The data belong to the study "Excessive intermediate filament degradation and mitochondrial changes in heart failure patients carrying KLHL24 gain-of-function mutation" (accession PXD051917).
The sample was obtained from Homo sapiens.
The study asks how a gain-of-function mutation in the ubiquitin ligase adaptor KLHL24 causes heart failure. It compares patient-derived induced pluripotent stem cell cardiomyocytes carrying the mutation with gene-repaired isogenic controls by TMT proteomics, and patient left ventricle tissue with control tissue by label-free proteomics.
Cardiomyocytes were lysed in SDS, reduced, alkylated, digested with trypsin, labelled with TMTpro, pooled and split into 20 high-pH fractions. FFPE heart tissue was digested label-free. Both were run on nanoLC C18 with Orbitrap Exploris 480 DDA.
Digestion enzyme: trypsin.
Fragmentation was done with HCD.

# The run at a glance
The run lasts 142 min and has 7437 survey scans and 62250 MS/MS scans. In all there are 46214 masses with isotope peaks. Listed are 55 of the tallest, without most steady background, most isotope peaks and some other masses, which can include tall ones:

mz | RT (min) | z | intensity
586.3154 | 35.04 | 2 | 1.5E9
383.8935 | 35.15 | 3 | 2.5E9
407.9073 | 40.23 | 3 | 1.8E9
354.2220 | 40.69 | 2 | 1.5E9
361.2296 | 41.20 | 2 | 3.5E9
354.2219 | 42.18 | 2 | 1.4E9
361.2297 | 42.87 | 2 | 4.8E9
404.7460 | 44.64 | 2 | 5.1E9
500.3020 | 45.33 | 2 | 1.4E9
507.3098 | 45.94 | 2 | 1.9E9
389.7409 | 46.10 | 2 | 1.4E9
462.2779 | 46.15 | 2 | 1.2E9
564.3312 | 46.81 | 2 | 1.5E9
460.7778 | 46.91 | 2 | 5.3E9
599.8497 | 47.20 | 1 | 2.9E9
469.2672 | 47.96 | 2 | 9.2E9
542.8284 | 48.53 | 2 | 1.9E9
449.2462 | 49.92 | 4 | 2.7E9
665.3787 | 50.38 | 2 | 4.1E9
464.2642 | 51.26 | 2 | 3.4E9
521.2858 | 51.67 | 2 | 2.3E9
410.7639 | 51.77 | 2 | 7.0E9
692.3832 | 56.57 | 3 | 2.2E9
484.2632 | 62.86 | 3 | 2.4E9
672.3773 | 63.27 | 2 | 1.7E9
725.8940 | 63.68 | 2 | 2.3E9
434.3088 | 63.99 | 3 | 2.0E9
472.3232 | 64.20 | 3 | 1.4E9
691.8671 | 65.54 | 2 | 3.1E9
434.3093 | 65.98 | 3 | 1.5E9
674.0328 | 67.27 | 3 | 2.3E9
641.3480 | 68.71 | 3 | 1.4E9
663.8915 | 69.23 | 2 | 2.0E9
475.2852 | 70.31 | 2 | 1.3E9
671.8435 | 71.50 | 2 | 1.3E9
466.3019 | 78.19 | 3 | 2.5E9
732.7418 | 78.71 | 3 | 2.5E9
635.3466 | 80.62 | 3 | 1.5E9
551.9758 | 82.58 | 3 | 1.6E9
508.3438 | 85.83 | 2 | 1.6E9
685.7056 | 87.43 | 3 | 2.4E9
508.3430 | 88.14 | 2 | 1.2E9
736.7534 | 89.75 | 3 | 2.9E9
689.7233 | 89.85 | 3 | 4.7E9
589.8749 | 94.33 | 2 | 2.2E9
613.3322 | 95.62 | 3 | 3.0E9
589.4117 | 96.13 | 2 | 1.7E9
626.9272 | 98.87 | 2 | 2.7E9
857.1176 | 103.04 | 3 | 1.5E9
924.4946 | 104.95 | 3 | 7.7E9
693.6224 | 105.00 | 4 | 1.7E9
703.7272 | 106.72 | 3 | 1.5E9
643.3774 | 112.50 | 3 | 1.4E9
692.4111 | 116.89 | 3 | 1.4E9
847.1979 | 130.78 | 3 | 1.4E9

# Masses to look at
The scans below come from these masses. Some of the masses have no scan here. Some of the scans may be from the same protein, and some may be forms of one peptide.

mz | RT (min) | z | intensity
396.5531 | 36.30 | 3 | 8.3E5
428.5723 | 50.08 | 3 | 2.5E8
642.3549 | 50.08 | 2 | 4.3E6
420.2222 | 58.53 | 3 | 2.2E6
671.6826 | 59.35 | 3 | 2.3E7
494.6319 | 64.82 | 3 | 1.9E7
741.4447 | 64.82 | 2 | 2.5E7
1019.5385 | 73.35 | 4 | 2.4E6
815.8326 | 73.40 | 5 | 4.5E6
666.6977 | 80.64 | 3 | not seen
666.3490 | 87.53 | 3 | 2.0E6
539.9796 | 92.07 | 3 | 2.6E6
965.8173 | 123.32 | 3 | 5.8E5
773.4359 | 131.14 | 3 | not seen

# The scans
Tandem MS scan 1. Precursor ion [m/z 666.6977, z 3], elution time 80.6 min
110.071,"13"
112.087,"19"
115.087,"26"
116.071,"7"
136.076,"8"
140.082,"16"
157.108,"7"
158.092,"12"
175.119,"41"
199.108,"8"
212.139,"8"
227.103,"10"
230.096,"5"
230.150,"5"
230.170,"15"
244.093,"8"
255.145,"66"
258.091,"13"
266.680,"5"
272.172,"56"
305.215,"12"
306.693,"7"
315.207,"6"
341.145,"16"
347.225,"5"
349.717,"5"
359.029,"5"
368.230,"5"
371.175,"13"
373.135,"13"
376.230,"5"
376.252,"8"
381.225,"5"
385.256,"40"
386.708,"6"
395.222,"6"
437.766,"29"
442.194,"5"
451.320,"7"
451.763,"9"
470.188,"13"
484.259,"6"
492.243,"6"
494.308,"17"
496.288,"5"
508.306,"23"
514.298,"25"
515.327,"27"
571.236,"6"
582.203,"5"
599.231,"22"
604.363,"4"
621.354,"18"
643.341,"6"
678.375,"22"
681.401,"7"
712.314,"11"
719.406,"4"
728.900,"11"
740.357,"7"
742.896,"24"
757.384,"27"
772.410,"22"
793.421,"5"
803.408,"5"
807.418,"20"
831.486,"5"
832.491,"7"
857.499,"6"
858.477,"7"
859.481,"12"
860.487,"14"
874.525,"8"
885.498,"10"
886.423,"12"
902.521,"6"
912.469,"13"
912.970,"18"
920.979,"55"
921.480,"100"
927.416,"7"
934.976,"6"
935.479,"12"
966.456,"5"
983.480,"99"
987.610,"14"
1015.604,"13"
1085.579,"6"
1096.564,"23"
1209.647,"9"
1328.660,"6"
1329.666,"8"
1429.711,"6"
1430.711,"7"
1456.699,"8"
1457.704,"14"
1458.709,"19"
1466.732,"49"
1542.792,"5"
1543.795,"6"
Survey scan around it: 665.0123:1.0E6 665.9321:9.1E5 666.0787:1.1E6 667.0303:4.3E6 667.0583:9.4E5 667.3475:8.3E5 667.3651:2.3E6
Peptide candidates:
* (+304.21)-ARPC(+57.02)IIPENEEIPR 0.99
Source protein: LIM and senescent cell antigen-like-containing domain protein 3 (LIMS3, P0CW19)
Fragment assignments:
Imm-R-NH3 112.087
y1-H2O 157.108
y1-NH3 158.092
y1 175.119
int. PE-CO 199.108
int. PE 227.103
int. PC(+57.02)-CO 230.096
int. EN 244.093
y2-NH3 255.145
int. PC(+57.02) 258.091
b2^2 266.680
y2 272.172
whole tag 305.215
b3-NH3^2 306.693
b3^2 315.207
int. PEN 341.145
y3-NH3 368.230
int. PC(+57.02)I 371.175
int. ENE 373.135
b1 376.252
y3 385.256
b4-NH3^2 386.708
b4^2 395.222
b5^2 451.763
int. PENE 470.188
int. PC(+57.02)II 484.259
y8^2 492.243
y4-H2O 496.288
b6^2 508.306
y4 514.298
b2-NH3 515.327
int. PENEE 599.231
b8^2 621.354
y5 643.341
b9^2 678.375
int. PENEEI 712.314
y6-NH3 740.357
b10^2 742.896
y6 757.384
b4-NH3 772.410
y13-NH3^2 803.408
b11^2 807.418
a5 874.525
b5-NH3 885.498
y7 886.423
b5 902.521
y8-NH3 966.456
y8 983.480
a6 987.610
b6 1015.604
y9 1096.564
y10 1209.647
y12 1466.732

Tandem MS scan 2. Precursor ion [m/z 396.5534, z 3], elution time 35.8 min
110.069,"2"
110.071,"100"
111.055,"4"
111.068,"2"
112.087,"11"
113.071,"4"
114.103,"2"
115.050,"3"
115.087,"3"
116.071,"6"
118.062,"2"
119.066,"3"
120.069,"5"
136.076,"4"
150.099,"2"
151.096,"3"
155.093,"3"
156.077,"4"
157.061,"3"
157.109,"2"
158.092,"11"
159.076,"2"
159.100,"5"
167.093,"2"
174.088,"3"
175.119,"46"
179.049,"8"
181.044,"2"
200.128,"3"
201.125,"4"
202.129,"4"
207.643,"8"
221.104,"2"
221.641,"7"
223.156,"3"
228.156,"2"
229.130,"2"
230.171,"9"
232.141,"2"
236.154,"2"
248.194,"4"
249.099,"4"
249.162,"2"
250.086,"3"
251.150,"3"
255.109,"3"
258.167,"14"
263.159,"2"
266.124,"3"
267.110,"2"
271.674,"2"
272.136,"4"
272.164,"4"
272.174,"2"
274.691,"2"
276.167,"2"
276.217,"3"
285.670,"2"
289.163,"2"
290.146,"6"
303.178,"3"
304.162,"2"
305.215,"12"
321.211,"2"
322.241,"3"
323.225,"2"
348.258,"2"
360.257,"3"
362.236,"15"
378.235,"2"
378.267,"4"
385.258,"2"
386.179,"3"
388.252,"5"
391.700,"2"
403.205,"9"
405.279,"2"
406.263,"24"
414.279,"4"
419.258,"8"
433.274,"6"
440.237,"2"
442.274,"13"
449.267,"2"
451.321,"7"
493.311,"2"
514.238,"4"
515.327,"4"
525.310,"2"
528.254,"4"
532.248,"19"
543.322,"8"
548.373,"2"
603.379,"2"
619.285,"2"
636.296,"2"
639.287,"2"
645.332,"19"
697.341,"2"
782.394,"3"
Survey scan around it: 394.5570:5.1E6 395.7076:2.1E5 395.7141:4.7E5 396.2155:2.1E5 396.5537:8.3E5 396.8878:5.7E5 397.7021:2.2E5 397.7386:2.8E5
Peptide candidates:
* (+304.21)-THLENNR 0.99
Source protein: 26S proteasome non-ATPase regulatory subunit 2 (PSMD2, Q13200)
Fragment assignments:
Imm-H 110.071
Imm-R-NH3 112.087
y1-H2O 157.109
y1-NH3 158.092
y1 175.119
int. HL-CO 223.156
int. HL 251.150
b2-H2O^2 263.159
y2-NH3 272.136
b2^2 272.164
y2 289.163
whole tag 305.215
a1 378.267
y3-NH3 386.179
y6^2 391.700
y3 403.205
b1 406.263
y4-H2O 514.238
a2 515.327
b2-H2O 525.310
y4 532.248
b2 543.322
y5 645.332
y6 782.394

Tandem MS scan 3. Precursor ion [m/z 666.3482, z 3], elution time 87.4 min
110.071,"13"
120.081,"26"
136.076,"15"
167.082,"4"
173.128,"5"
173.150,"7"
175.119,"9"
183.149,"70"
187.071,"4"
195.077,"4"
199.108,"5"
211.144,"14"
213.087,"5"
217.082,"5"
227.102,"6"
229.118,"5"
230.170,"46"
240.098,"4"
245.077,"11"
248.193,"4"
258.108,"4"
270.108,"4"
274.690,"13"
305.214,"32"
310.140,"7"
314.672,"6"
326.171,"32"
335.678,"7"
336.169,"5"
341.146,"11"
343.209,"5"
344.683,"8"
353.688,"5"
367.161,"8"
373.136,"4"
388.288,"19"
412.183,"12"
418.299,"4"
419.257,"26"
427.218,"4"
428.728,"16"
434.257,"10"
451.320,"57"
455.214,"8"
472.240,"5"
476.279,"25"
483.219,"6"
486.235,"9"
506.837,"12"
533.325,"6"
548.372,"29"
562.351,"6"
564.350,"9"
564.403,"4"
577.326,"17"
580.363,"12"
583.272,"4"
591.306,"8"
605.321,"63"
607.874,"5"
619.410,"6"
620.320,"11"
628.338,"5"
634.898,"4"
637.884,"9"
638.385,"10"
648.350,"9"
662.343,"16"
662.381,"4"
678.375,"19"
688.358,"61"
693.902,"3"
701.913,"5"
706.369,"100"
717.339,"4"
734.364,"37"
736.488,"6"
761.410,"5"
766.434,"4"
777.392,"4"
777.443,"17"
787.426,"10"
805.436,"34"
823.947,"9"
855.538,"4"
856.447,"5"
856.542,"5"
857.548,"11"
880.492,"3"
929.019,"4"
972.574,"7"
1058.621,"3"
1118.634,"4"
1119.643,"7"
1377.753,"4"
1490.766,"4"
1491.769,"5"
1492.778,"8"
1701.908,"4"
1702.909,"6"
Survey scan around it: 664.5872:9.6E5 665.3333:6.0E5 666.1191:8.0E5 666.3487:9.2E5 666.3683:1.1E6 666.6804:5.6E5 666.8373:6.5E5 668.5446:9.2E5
Peptide candidates:
* (+304.21)-EGENPPDGFMAPK(+304.21) 0.98
Source protein: Bifunctional 3'-phosphoadenosine 5'-phosphosulfate synthase 2 (PAPSS2, O95340)
Fragment assignments:
Imm-F 120.081
y2^2 274.690
whole tag 305.214
b1 434.257
y1 451.320
y2 548.372
y3 619.410
b3 620.320
a4 706.369
b4-NH3 717.339
b4 734.364
y5-NH3 880.492

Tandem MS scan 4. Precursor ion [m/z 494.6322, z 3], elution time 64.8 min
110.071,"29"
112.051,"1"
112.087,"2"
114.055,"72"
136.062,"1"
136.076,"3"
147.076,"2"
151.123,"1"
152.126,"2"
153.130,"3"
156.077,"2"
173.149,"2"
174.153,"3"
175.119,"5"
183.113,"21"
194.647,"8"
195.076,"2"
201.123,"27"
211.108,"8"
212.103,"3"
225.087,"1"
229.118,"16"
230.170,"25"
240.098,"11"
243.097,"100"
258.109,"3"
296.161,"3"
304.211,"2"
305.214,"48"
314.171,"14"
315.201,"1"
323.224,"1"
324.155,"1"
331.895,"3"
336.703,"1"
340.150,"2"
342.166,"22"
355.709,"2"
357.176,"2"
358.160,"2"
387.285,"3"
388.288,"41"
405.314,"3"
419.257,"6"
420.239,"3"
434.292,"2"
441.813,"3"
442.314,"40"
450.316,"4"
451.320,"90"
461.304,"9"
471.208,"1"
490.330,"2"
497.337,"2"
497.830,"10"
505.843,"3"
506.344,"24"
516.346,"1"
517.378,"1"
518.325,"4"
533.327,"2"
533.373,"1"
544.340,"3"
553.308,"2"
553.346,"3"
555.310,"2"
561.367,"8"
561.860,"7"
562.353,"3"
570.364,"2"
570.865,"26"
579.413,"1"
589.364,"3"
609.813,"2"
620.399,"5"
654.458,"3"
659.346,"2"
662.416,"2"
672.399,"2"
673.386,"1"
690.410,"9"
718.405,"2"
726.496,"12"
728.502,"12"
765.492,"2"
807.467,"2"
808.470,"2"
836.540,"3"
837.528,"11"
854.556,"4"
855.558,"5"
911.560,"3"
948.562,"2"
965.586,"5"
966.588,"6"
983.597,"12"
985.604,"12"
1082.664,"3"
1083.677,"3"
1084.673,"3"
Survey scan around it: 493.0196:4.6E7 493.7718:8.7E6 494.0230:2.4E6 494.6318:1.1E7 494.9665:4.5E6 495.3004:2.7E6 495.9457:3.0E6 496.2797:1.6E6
Peptide candidates:
* (+42.01)-AEVEQK(+304.21)K(+304.21) 0.99
Source protein: Small ribosomal subunit protein uS19 (RPS15, P62841)
Fragment assignments:
b1 114.055
int. EV-CO 201.123
int. EV-H2O 211.108
b2-H2O 225.087
int. EV 229.118
int. EQ-H2O 240.098
b2 243.097
int. EQ 258.109
whole tag 305.214
a3 314.171
b3-H2O 324.155
int. EVE-H2O 340.150
b3 342.166
int. VEQ 357.176
int. EVE 358.160
y1-NH3 434.292
y2^2 442.314
y1 451.320
b4 471.208
y3-NH3^2 497.830
y3^2 506.344
int. QK(+304.21)-CO 533.373
int. QK(+304.21) 561.367
y4-H2O^2 561.860
y4-NH3^2 562.353
y4^2 570.865
y5^2 620.399
int. EQK(+304.21)-H2O 672.399
int. EQK(+304.21) 690.410

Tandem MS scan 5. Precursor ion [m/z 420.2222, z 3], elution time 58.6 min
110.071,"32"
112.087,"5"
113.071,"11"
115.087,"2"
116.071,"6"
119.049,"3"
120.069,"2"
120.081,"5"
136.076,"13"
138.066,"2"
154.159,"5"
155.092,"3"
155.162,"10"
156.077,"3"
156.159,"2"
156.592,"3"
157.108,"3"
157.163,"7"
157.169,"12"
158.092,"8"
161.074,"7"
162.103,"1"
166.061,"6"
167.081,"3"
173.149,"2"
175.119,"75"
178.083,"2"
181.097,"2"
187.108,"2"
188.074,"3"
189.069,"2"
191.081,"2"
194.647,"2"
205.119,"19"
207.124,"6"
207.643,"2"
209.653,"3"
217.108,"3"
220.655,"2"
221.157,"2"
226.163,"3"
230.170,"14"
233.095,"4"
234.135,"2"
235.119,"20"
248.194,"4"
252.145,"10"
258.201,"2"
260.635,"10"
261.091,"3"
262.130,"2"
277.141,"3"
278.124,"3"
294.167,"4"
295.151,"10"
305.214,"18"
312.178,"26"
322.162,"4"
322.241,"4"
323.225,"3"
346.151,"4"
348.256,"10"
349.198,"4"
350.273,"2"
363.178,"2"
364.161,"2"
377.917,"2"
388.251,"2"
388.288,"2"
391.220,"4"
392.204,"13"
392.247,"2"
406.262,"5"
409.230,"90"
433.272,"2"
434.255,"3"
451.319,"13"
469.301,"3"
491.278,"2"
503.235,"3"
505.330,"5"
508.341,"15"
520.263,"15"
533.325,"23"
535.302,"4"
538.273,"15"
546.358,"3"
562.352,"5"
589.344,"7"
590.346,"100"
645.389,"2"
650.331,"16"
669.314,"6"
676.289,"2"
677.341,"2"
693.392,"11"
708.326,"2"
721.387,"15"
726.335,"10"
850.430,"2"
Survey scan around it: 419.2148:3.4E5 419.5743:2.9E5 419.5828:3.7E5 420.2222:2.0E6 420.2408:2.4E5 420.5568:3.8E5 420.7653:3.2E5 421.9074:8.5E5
Peptide candidates:
* (+304.21)-DLGMEPHR 0.99
Source protein: Proteasome subunit beta type-1 (PSMB1, P20618)
Fragment assignments:
Imm-H 110.071
Imm-R-NH3 112.087
y2^2 156.592
y1-H2O 157.108
y1-NH3 158.092
int. GM-CO 161.074
y1 175.119
int. GM 189.069
y3^2 205.119
int. PH-CO 207.124
int. ME-CO 233.095
int. PH 235.119
y4-H2O^2 260.635
int. ME 261.091
y2-H2O 294.167
y2-NH3 295.151
whole tag 305.214
y2 312.178
int. EPH-H2O 346.151
int. EPH 364.161
y3-H2O 391.220
y3-NH3 392.204
a1 392.247
y3 409.230
a2 505.330
y4-H2O 520.263
b2 533.325
y4 538.273
a3 562.352
b3 590.346
y5 669.314
a4 693.392
y6-H2O 708.326
b4 721.387
y6 726.335
b5 850.430

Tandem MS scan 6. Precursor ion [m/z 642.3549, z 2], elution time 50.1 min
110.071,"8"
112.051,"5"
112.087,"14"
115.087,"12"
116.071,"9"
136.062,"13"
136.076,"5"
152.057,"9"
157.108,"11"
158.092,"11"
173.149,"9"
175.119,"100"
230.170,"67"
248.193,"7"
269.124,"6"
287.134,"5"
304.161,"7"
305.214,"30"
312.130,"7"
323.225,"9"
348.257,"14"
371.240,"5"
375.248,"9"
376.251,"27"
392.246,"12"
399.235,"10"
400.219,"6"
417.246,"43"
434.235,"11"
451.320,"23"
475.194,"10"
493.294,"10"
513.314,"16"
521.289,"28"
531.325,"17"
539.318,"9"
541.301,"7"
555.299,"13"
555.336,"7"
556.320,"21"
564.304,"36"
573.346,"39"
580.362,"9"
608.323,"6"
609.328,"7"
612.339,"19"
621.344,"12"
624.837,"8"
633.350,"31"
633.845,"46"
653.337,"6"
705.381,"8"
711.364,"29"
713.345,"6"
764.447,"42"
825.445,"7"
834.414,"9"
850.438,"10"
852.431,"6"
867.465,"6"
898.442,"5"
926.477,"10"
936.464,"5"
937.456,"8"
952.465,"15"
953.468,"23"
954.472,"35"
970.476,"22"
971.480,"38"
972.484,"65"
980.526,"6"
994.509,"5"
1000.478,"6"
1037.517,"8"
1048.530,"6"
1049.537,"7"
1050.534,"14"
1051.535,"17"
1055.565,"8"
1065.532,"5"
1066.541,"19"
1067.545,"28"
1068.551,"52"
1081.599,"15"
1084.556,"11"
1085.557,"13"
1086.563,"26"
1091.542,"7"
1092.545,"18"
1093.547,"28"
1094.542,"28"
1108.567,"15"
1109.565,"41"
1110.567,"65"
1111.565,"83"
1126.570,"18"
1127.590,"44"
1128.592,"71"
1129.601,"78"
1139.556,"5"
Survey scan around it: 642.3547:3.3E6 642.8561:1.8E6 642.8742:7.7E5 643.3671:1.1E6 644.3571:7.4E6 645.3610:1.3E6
Peptide candidates:
* (+304.21)-AYGDRIER 0.99
Source protein: Endoplasmin (HSP90B1, P14625)
Fragment assignments:
Imm-R-NH3 112.087
Imm-Y 136.076
y1-H2O 157.108
y1-NH3 158.092
y1 175.119
y2-NH3 287.134
y2 304.161
whole tag 305.214
a1 348.257
b1 376.251
y3-H2O 399.235
y3-NH3 400.219
y3 417.246
b5^2 434.235
b2 539.318
b7^2 555.299
y4-H2O 555.336
y4-NH3 556.320
y4 573.346
parent-H2O^2 633.350
parent-NH3^2 633.845
b4 711.364
b5-NH3 850.438
b5 867.465

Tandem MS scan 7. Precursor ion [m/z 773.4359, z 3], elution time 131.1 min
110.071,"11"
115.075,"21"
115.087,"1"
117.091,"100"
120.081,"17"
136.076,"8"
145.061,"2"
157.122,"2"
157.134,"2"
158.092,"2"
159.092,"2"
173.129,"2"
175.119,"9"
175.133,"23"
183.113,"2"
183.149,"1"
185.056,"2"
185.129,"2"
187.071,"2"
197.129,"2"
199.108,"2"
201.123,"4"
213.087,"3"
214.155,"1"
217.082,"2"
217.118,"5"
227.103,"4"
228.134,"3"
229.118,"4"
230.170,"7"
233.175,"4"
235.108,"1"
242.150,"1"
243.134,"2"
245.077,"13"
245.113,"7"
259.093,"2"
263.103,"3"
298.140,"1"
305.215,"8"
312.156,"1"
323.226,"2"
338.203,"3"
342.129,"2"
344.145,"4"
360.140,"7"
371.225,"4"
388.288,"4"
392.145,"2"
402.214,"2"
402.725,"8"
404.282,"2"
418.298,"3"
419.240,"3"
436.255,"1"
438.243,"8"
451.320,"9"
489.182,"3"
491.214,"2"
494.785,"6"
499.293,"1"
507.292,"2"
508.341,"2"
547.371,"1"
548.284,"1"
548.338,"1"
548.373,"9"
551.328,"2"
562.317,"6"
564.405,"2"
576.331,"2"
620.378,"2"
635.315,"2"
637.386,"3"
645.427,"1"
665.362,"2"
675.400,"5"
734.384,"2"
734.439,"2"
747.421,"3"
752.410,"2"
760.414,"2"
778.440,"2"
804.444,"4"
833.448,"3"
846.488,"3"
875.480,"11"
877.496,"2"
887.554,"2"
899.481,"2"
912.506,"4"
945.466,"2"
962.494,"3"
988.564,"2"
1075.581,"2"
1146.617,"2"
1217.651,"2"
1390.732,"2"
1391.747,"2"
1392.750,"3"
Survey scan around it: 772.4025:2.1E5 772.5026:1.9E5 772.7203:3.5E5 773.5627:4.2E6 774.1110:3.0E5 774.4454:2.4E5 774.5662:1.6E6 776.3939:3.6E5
Peptide candidates:
* (+304.21)-GEAIEAILAALEVVSEPFR 0.99
Source protein: 26S proteasome non-ATPase regulatory subunit 2 (PSMD2, Q13200)
Fragment assignments:
Imm-F 120.081
y1-NH3 158.092
y1 175.119
whole tag 305.215
y3-NH3 402.214
y3 419.240
y4 548.284
b3 562.317
y5 635.315
b4 675.400
y6 734.384
b5 804.444
y7 833.448
b6 875.480
y8-NH3 945.466
y8 962.494
b7 988.564
y9 1075.581
y10 1146.617
y11 1217.651

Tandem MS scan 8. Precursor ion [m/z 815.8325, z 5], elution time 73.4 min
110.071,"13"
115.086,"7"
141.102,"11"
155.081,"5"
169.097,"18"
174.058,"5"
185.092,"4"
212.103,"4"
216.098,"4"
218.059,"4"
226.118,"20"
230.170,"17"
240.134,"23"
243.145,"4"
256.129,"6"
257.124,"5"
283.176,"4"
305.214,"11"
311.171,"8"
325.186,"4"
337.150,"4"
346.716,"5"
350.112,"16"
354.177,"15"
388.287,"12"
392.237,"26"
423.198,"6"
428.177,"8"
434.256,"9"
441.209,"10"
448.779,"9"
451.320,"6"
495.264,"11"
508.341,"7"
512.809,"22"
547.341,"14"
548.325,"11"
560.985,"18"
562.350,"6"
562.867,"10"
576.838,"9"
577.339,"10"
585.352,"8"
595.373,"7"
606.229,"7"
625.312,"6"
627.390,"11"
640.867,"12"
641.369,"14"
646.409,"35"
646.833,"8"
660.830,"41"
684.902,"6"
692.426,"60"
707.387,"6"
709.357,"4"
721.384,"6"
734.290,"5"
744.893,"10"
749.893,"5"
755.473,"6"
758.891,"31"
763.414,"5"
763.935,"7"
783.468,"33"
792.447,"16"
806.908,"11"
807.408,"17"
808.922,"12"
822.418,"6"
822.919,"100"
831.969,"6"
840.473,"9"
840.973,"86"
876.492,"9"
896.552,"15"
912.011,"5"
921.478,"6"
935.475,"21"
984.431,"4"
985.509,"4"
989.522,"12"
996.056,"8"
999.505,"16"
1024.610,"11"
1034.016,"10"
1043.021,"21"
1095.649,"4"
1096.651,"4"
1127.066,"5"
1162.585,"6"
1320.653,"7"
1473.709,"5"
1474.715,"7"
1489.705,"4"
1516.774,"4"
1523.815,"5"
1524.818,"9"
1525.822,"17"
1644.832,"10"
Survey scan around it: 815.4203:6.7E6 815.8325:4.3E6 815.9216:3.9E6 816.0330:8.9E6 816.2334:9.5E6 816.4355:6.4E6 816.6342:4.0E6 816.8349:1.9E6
Peptide candidates:
* (+42.01)-MEEGGRDK(+304.21)APVQPQQSPAAAPGGTDEK(+304.21)PSGK(+304.21) 0.99
Source protein: 26S proteasome non-ATPase regulatory subunit 2 (PSMD2, Q13200)
Fragment assignments:
int. AP-CO 141.102
int. PG 155.081
int. AP 169.097
b1 174.058
int. SP 185.092
int. PGG 212.103
int. QS 216.098
int. QP 226.118
int. PAA 240.134
int. SPA 256.129
int. QQ 257.124
whole tag 305.214
int. PAAA 311.171
int. PVQ 325.186
y4^2 346.716
int. QPQ 354.177
int. PGGTD 428.177
int. PQQS 441.209
y1 451.320
y2 508.341
y11^3 560.985
int. EK(+304.21) 562.350
y5^2 562.867
y3 595.373
b8^2 625.312
y6^2 627.390
b9^2 660.830
y7^2 684.902
y4 692.426
b10^2 709.357
b11^2 758.891
y9^2 763.935
y10^2 792.447
b12^2 822.919
y11-H2O^2 831.969
y11^2 840.973
y12^2 876.492
y13^2 912.011
b14^2 935.475
y15^2 996.056
b15^2 999.505
b16-H2O^2 1034.016
b16^2 1043.021
b18^2 1127.066
b19^2 1162.585
b9 1320.653
b11 1516.774
b12 1644.832

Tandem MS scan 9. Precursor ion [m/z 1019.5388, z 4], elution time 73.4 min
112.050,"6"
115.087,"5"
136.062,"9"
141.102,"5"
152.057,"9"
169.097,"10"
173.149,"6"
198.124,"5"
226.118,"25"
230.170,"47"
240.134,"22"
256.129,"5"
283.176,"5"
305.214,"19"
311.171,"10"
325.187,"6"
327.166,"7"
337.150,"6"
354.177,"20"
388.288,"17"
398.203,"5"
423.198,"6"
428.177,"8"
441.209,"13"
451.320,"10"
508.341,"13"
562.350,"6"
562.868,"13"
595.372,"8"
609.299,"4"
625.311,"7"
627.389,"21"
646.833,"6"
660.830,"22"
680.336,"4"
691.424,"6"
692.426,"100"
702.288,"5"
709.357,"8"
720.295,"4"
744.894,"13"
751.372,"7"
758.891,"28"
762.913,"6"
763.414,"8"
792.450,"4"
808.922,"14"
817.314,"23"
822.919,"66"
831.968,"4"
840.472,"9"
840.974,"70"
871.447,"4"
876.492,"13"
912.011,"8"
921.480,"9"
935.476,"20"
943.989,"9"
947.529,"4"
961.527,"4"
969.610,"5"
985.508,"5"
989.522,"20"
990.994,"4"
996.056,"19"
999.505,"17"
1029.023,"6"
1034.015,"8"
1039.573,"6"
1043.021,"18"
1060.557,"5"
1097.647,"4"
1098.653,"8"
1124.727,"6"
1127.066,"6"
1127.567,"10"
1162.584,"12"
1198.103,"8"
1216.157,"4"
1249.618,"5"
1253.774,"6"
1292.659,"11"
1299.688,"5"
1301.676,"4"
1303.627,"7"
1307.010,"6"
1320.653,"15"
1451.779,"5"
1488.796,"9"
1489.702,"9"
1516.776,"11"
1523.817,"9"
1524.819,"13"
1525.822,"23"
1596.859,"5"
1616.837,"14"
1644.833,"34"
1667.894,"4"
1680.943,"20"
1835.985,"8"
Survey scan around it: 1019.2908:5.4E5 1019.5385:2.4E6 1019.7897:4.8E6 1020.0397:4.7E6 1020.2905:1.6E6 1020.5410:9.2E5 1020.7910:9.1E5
Same neutral mass as scan 8, in a different charge state and at about the same time. Recurring here: that scan's y4, y5^2, y6^2, y10^2, y11^2, y12^2, y13^2 and y15^2.
Peptide candidates:
* (+42.01)-MEEGGRDK(+304.21)APVQPQQSPAAAPGGTDEK(+304.21)PSGK(+304.21) 0.99
Source protein: 26S proteasome non-ATPase regulatory subunit 2 (PSMD2, Q13200)
Fragment assignments:
int. AP-CO 141.102
int. AP 169.097
int. QP-CO 198.124
int. QP 226.118
int. PAA 240.134
int. SPA 256.129
whole tag 305.214
int. PAAA 311.171
int. PVQ 325.187
int. SPAA 327.166
int. QPQ 354.177
int. PGGTD 428.177
int. PQQS 441.209
y1 451.320
y2 508.341
int. EK(+304.21) 562.350
y5^2 562.868
y3 595.372
int. PQQSPA 609.299
b8^2 625.311
y6^2 627.389
b9^2 660.830
y4 692.426
b6 702.288
b10^2 709.357
b11^2 758.891
y10^2 792.450
b7 817.314
b12^2 822.919
y11-H2O^2 831.968
y11^2 840.974
b13^2 871.447
y12^2 876.492
y13^2 912.011
b14^2 935.476
y14^2 947.529
b15-NH3^2 990.994
y15^2 996.056
b15^2 999.505
b16-H2O^2 1034.015
y16^2 1039.573
b16^2 1043.021
y5 1124.727
b18^2 1127.066
b18^2+i 1127.567
b19^2 1162.584
b20^2 1198.103
y19^2 1216.157
b8 1249.618
y6 1253.774
a9 1292.659
b9 1320.653
b11 1516.776
a12 1616.837
b12 1644.833
y11 1680.943

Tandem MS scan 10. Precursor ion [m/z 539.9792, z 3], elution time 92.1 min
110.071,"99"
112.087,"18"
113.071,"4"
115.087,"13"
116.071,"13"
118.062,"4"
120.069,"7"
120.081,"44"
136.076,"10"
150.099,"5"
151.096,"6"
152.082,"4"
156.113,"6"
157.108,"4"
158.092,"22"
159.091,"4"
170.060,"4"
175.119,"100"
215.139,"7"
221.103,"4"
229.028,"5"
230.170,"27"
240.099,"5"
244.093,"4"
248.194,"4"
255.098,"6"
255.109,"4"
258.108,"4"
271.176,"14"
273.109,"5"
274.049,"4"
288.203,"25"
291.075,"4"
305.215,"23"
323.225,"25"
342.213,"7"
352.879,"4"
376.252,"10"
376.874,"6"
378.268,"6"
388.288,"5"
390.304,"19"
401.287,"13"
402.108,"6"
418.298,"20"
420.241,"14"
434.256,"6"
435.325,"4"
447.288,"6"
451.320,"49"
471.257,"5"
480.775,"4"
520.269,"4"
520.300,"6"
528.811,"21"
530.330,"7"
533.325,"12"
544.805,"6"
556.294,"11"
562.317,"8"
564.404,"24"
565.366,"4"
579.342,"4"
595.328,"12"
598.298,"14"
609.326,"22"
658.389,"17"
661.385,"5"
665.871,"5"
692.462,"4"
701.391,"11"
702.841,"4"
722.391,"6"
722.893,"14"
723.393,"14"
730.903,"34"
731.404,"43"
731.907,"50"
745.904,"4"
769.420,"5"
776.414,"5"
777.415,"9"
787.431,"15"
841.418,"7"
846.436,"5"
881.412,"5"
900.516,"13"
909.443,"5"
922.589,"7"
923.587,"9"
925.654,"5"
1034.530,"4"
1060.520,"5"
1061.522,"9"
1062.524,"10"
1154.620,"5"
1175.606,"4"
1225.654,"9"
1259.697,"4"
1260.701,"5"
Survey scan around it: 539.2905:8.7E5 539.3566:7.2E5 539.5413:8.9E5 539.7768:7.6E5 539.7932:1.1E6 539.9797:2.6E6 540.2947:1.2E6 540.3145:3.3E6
Peptide candidates:
* (+304.21)-AADRLEQELLR 0.99
Source protein: Coiled-coil domain-containing protein 137 (CCDC137, Q6PK04)
Fragment assignments:
Imm-R-NH3 112.087
y1-H2O 157.108
y1-NH3 158.092
y1 175.119
y2-NH3 271.176
y2 288.203
whole tag 305.215
y8^3 352.879
b1 376.252
y3 401.287
b2 447.288
b6^2 480.775
y8-NH3^2 520.300
y8^2 528.811
y4 530.330
b7^2 544.805
b3 562.317
b8^2 609.326
y5 658.389
b9^2 665.871
b4-NH3 701.391
y6-H2O 769.420
y6 787.431
y7 900.516
y9-NH3 1154.620
y10-NH3 1225.654

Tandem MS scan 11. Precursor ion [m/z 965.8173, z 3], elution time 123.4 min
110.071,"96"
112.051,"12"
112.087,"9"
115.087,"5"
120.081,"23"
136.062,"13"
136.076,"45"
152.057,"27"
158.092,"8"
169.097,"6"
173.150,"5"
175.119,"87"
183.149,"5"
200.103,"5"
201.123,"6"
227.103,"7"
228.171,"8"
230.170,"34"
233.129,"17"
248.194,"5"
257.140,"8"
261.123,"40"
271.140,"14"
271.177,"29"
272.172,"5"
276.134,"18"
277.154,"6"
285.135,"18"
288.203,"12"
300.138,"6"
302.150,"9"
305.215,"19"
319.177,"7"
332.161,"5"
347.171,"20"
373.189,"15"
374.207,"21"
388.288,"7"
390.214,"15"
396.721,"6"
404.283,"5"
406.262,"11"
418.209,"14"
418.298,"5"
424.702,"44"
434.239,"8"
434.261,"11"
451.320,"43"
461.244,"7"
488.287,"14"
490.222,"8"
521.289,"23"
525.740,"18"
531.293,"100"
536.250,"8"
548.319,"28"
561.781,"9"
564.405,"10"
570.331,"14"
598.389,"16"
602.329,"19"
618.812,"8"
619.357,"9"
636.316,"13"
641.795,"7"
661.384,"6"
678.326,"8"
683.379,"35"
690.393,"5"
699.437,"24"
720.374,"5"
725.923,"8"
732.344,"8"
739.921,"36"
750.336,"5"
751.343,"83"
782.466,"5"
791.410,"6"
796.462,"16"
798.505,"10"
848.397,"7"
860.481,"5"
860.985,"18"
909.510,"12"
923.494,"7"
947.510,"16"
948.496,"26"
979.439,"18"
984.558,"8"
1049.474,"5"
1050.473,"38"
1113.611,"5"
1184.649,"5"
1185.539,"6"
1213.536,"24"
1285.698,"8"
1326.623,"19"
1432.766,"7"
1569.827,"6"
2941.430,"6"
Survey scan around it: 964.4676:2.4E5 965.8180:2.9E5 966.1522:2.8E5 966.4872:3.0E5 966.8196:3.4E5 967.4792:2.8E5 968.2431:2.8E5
Peptide candidates:
* (+304.21)-ESDDPMAYIHFTAEGEVTFK(+304.21) 0.99
Source protein: Endoplasmin (HSP90B1, P14625)
Fragment assignments:
Imm-H 110.071
Imm-F 120.081
Imm-Y 136.076
int. PMA 300.138
whole tag 305.215
a1 406.262
b1 434.261
y1 451.320
b2 521.289
y2 598.389
b3 636.316
y3 699.437
b10^2 732.344
b4 751.343
y4 798.505
b5 848.397
y13^2 923.494
b6 979.439
b16^2 1049.474
b7 1050.473
y7 1113.611
y8 1184.649
a8 1185.539
b8 1213.536
y9 1285.698
b9 1326.623
y10 1432.766
y11 1569.827

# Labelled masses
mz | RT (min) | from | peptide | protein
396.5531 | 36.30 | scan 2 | (+304.21)-THLENNR | PSMD2
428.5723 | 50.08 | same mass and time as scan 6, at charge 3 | (+304.21)-AYGDRIER | HSP90B1
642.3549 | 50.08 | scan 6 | (+304.21)-AYGDRIER | HSP90B1
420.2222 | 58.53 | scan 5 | (+304.21)-DLGMEPHR | PSMB1
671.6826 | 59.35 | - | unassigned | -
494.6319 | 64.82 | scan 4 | (+42.01)-AEVEQK(+304.21)K(+304.21) | RPS15
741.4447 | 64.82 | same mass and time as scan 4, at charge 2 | (+42.01)-AEVEQK(+304.21)K(+304.21) | RPS15
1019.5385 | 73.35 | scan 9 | (+42.01)-MEEGGRDK(+304.21)APVQPQQSPAAAPGGTDEK(+304.21)PSGK(+304.21) | PSMD2
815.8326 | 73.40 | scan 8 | (+42.01)-MEEGGRDK(+304.21)APVQPQQSPAAAPGGTDEK(+304.21)PSGK(+304.21) | PSMD2
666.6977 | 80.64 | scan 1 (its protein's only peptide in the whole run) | (+304.21)-ARPC(+57.02)IIPENEEIPR | LIMS3 (rests on one peptide)
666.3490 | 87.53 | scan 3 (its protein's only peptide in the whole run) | (+304.21)-EGENPPDGFMAPK(+304.21) | PAPSS2 (rests on one peptide)
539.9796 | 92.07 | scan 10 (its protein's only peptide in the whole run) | (+304.21)-AADRLEQELLR | CCDC137 (rests on one peptide)
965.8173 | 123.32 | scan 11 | (+304.21)-ESDDPMAYIHFTAEGEVTFK(+304.21) | HSP90B1
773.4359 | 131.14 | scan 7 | (+304.21)-GEAIEAILAALEVVSEPFR | PSMD2

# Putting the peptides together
- Scans 2, 7, 8 and 9: 3 peptides of 26S proteasome non-ATPase regulatory subunit 2 (PSMD2, Q13200). These scans cover residues 1-31, 351-357 and 570-588 of its 908 residues.
- Scans 6 and 11: 2 peptides of Endoplasmin (HSP90B1, P14625). These scans cover residues 365-384 and 734-741 of its 803 residues.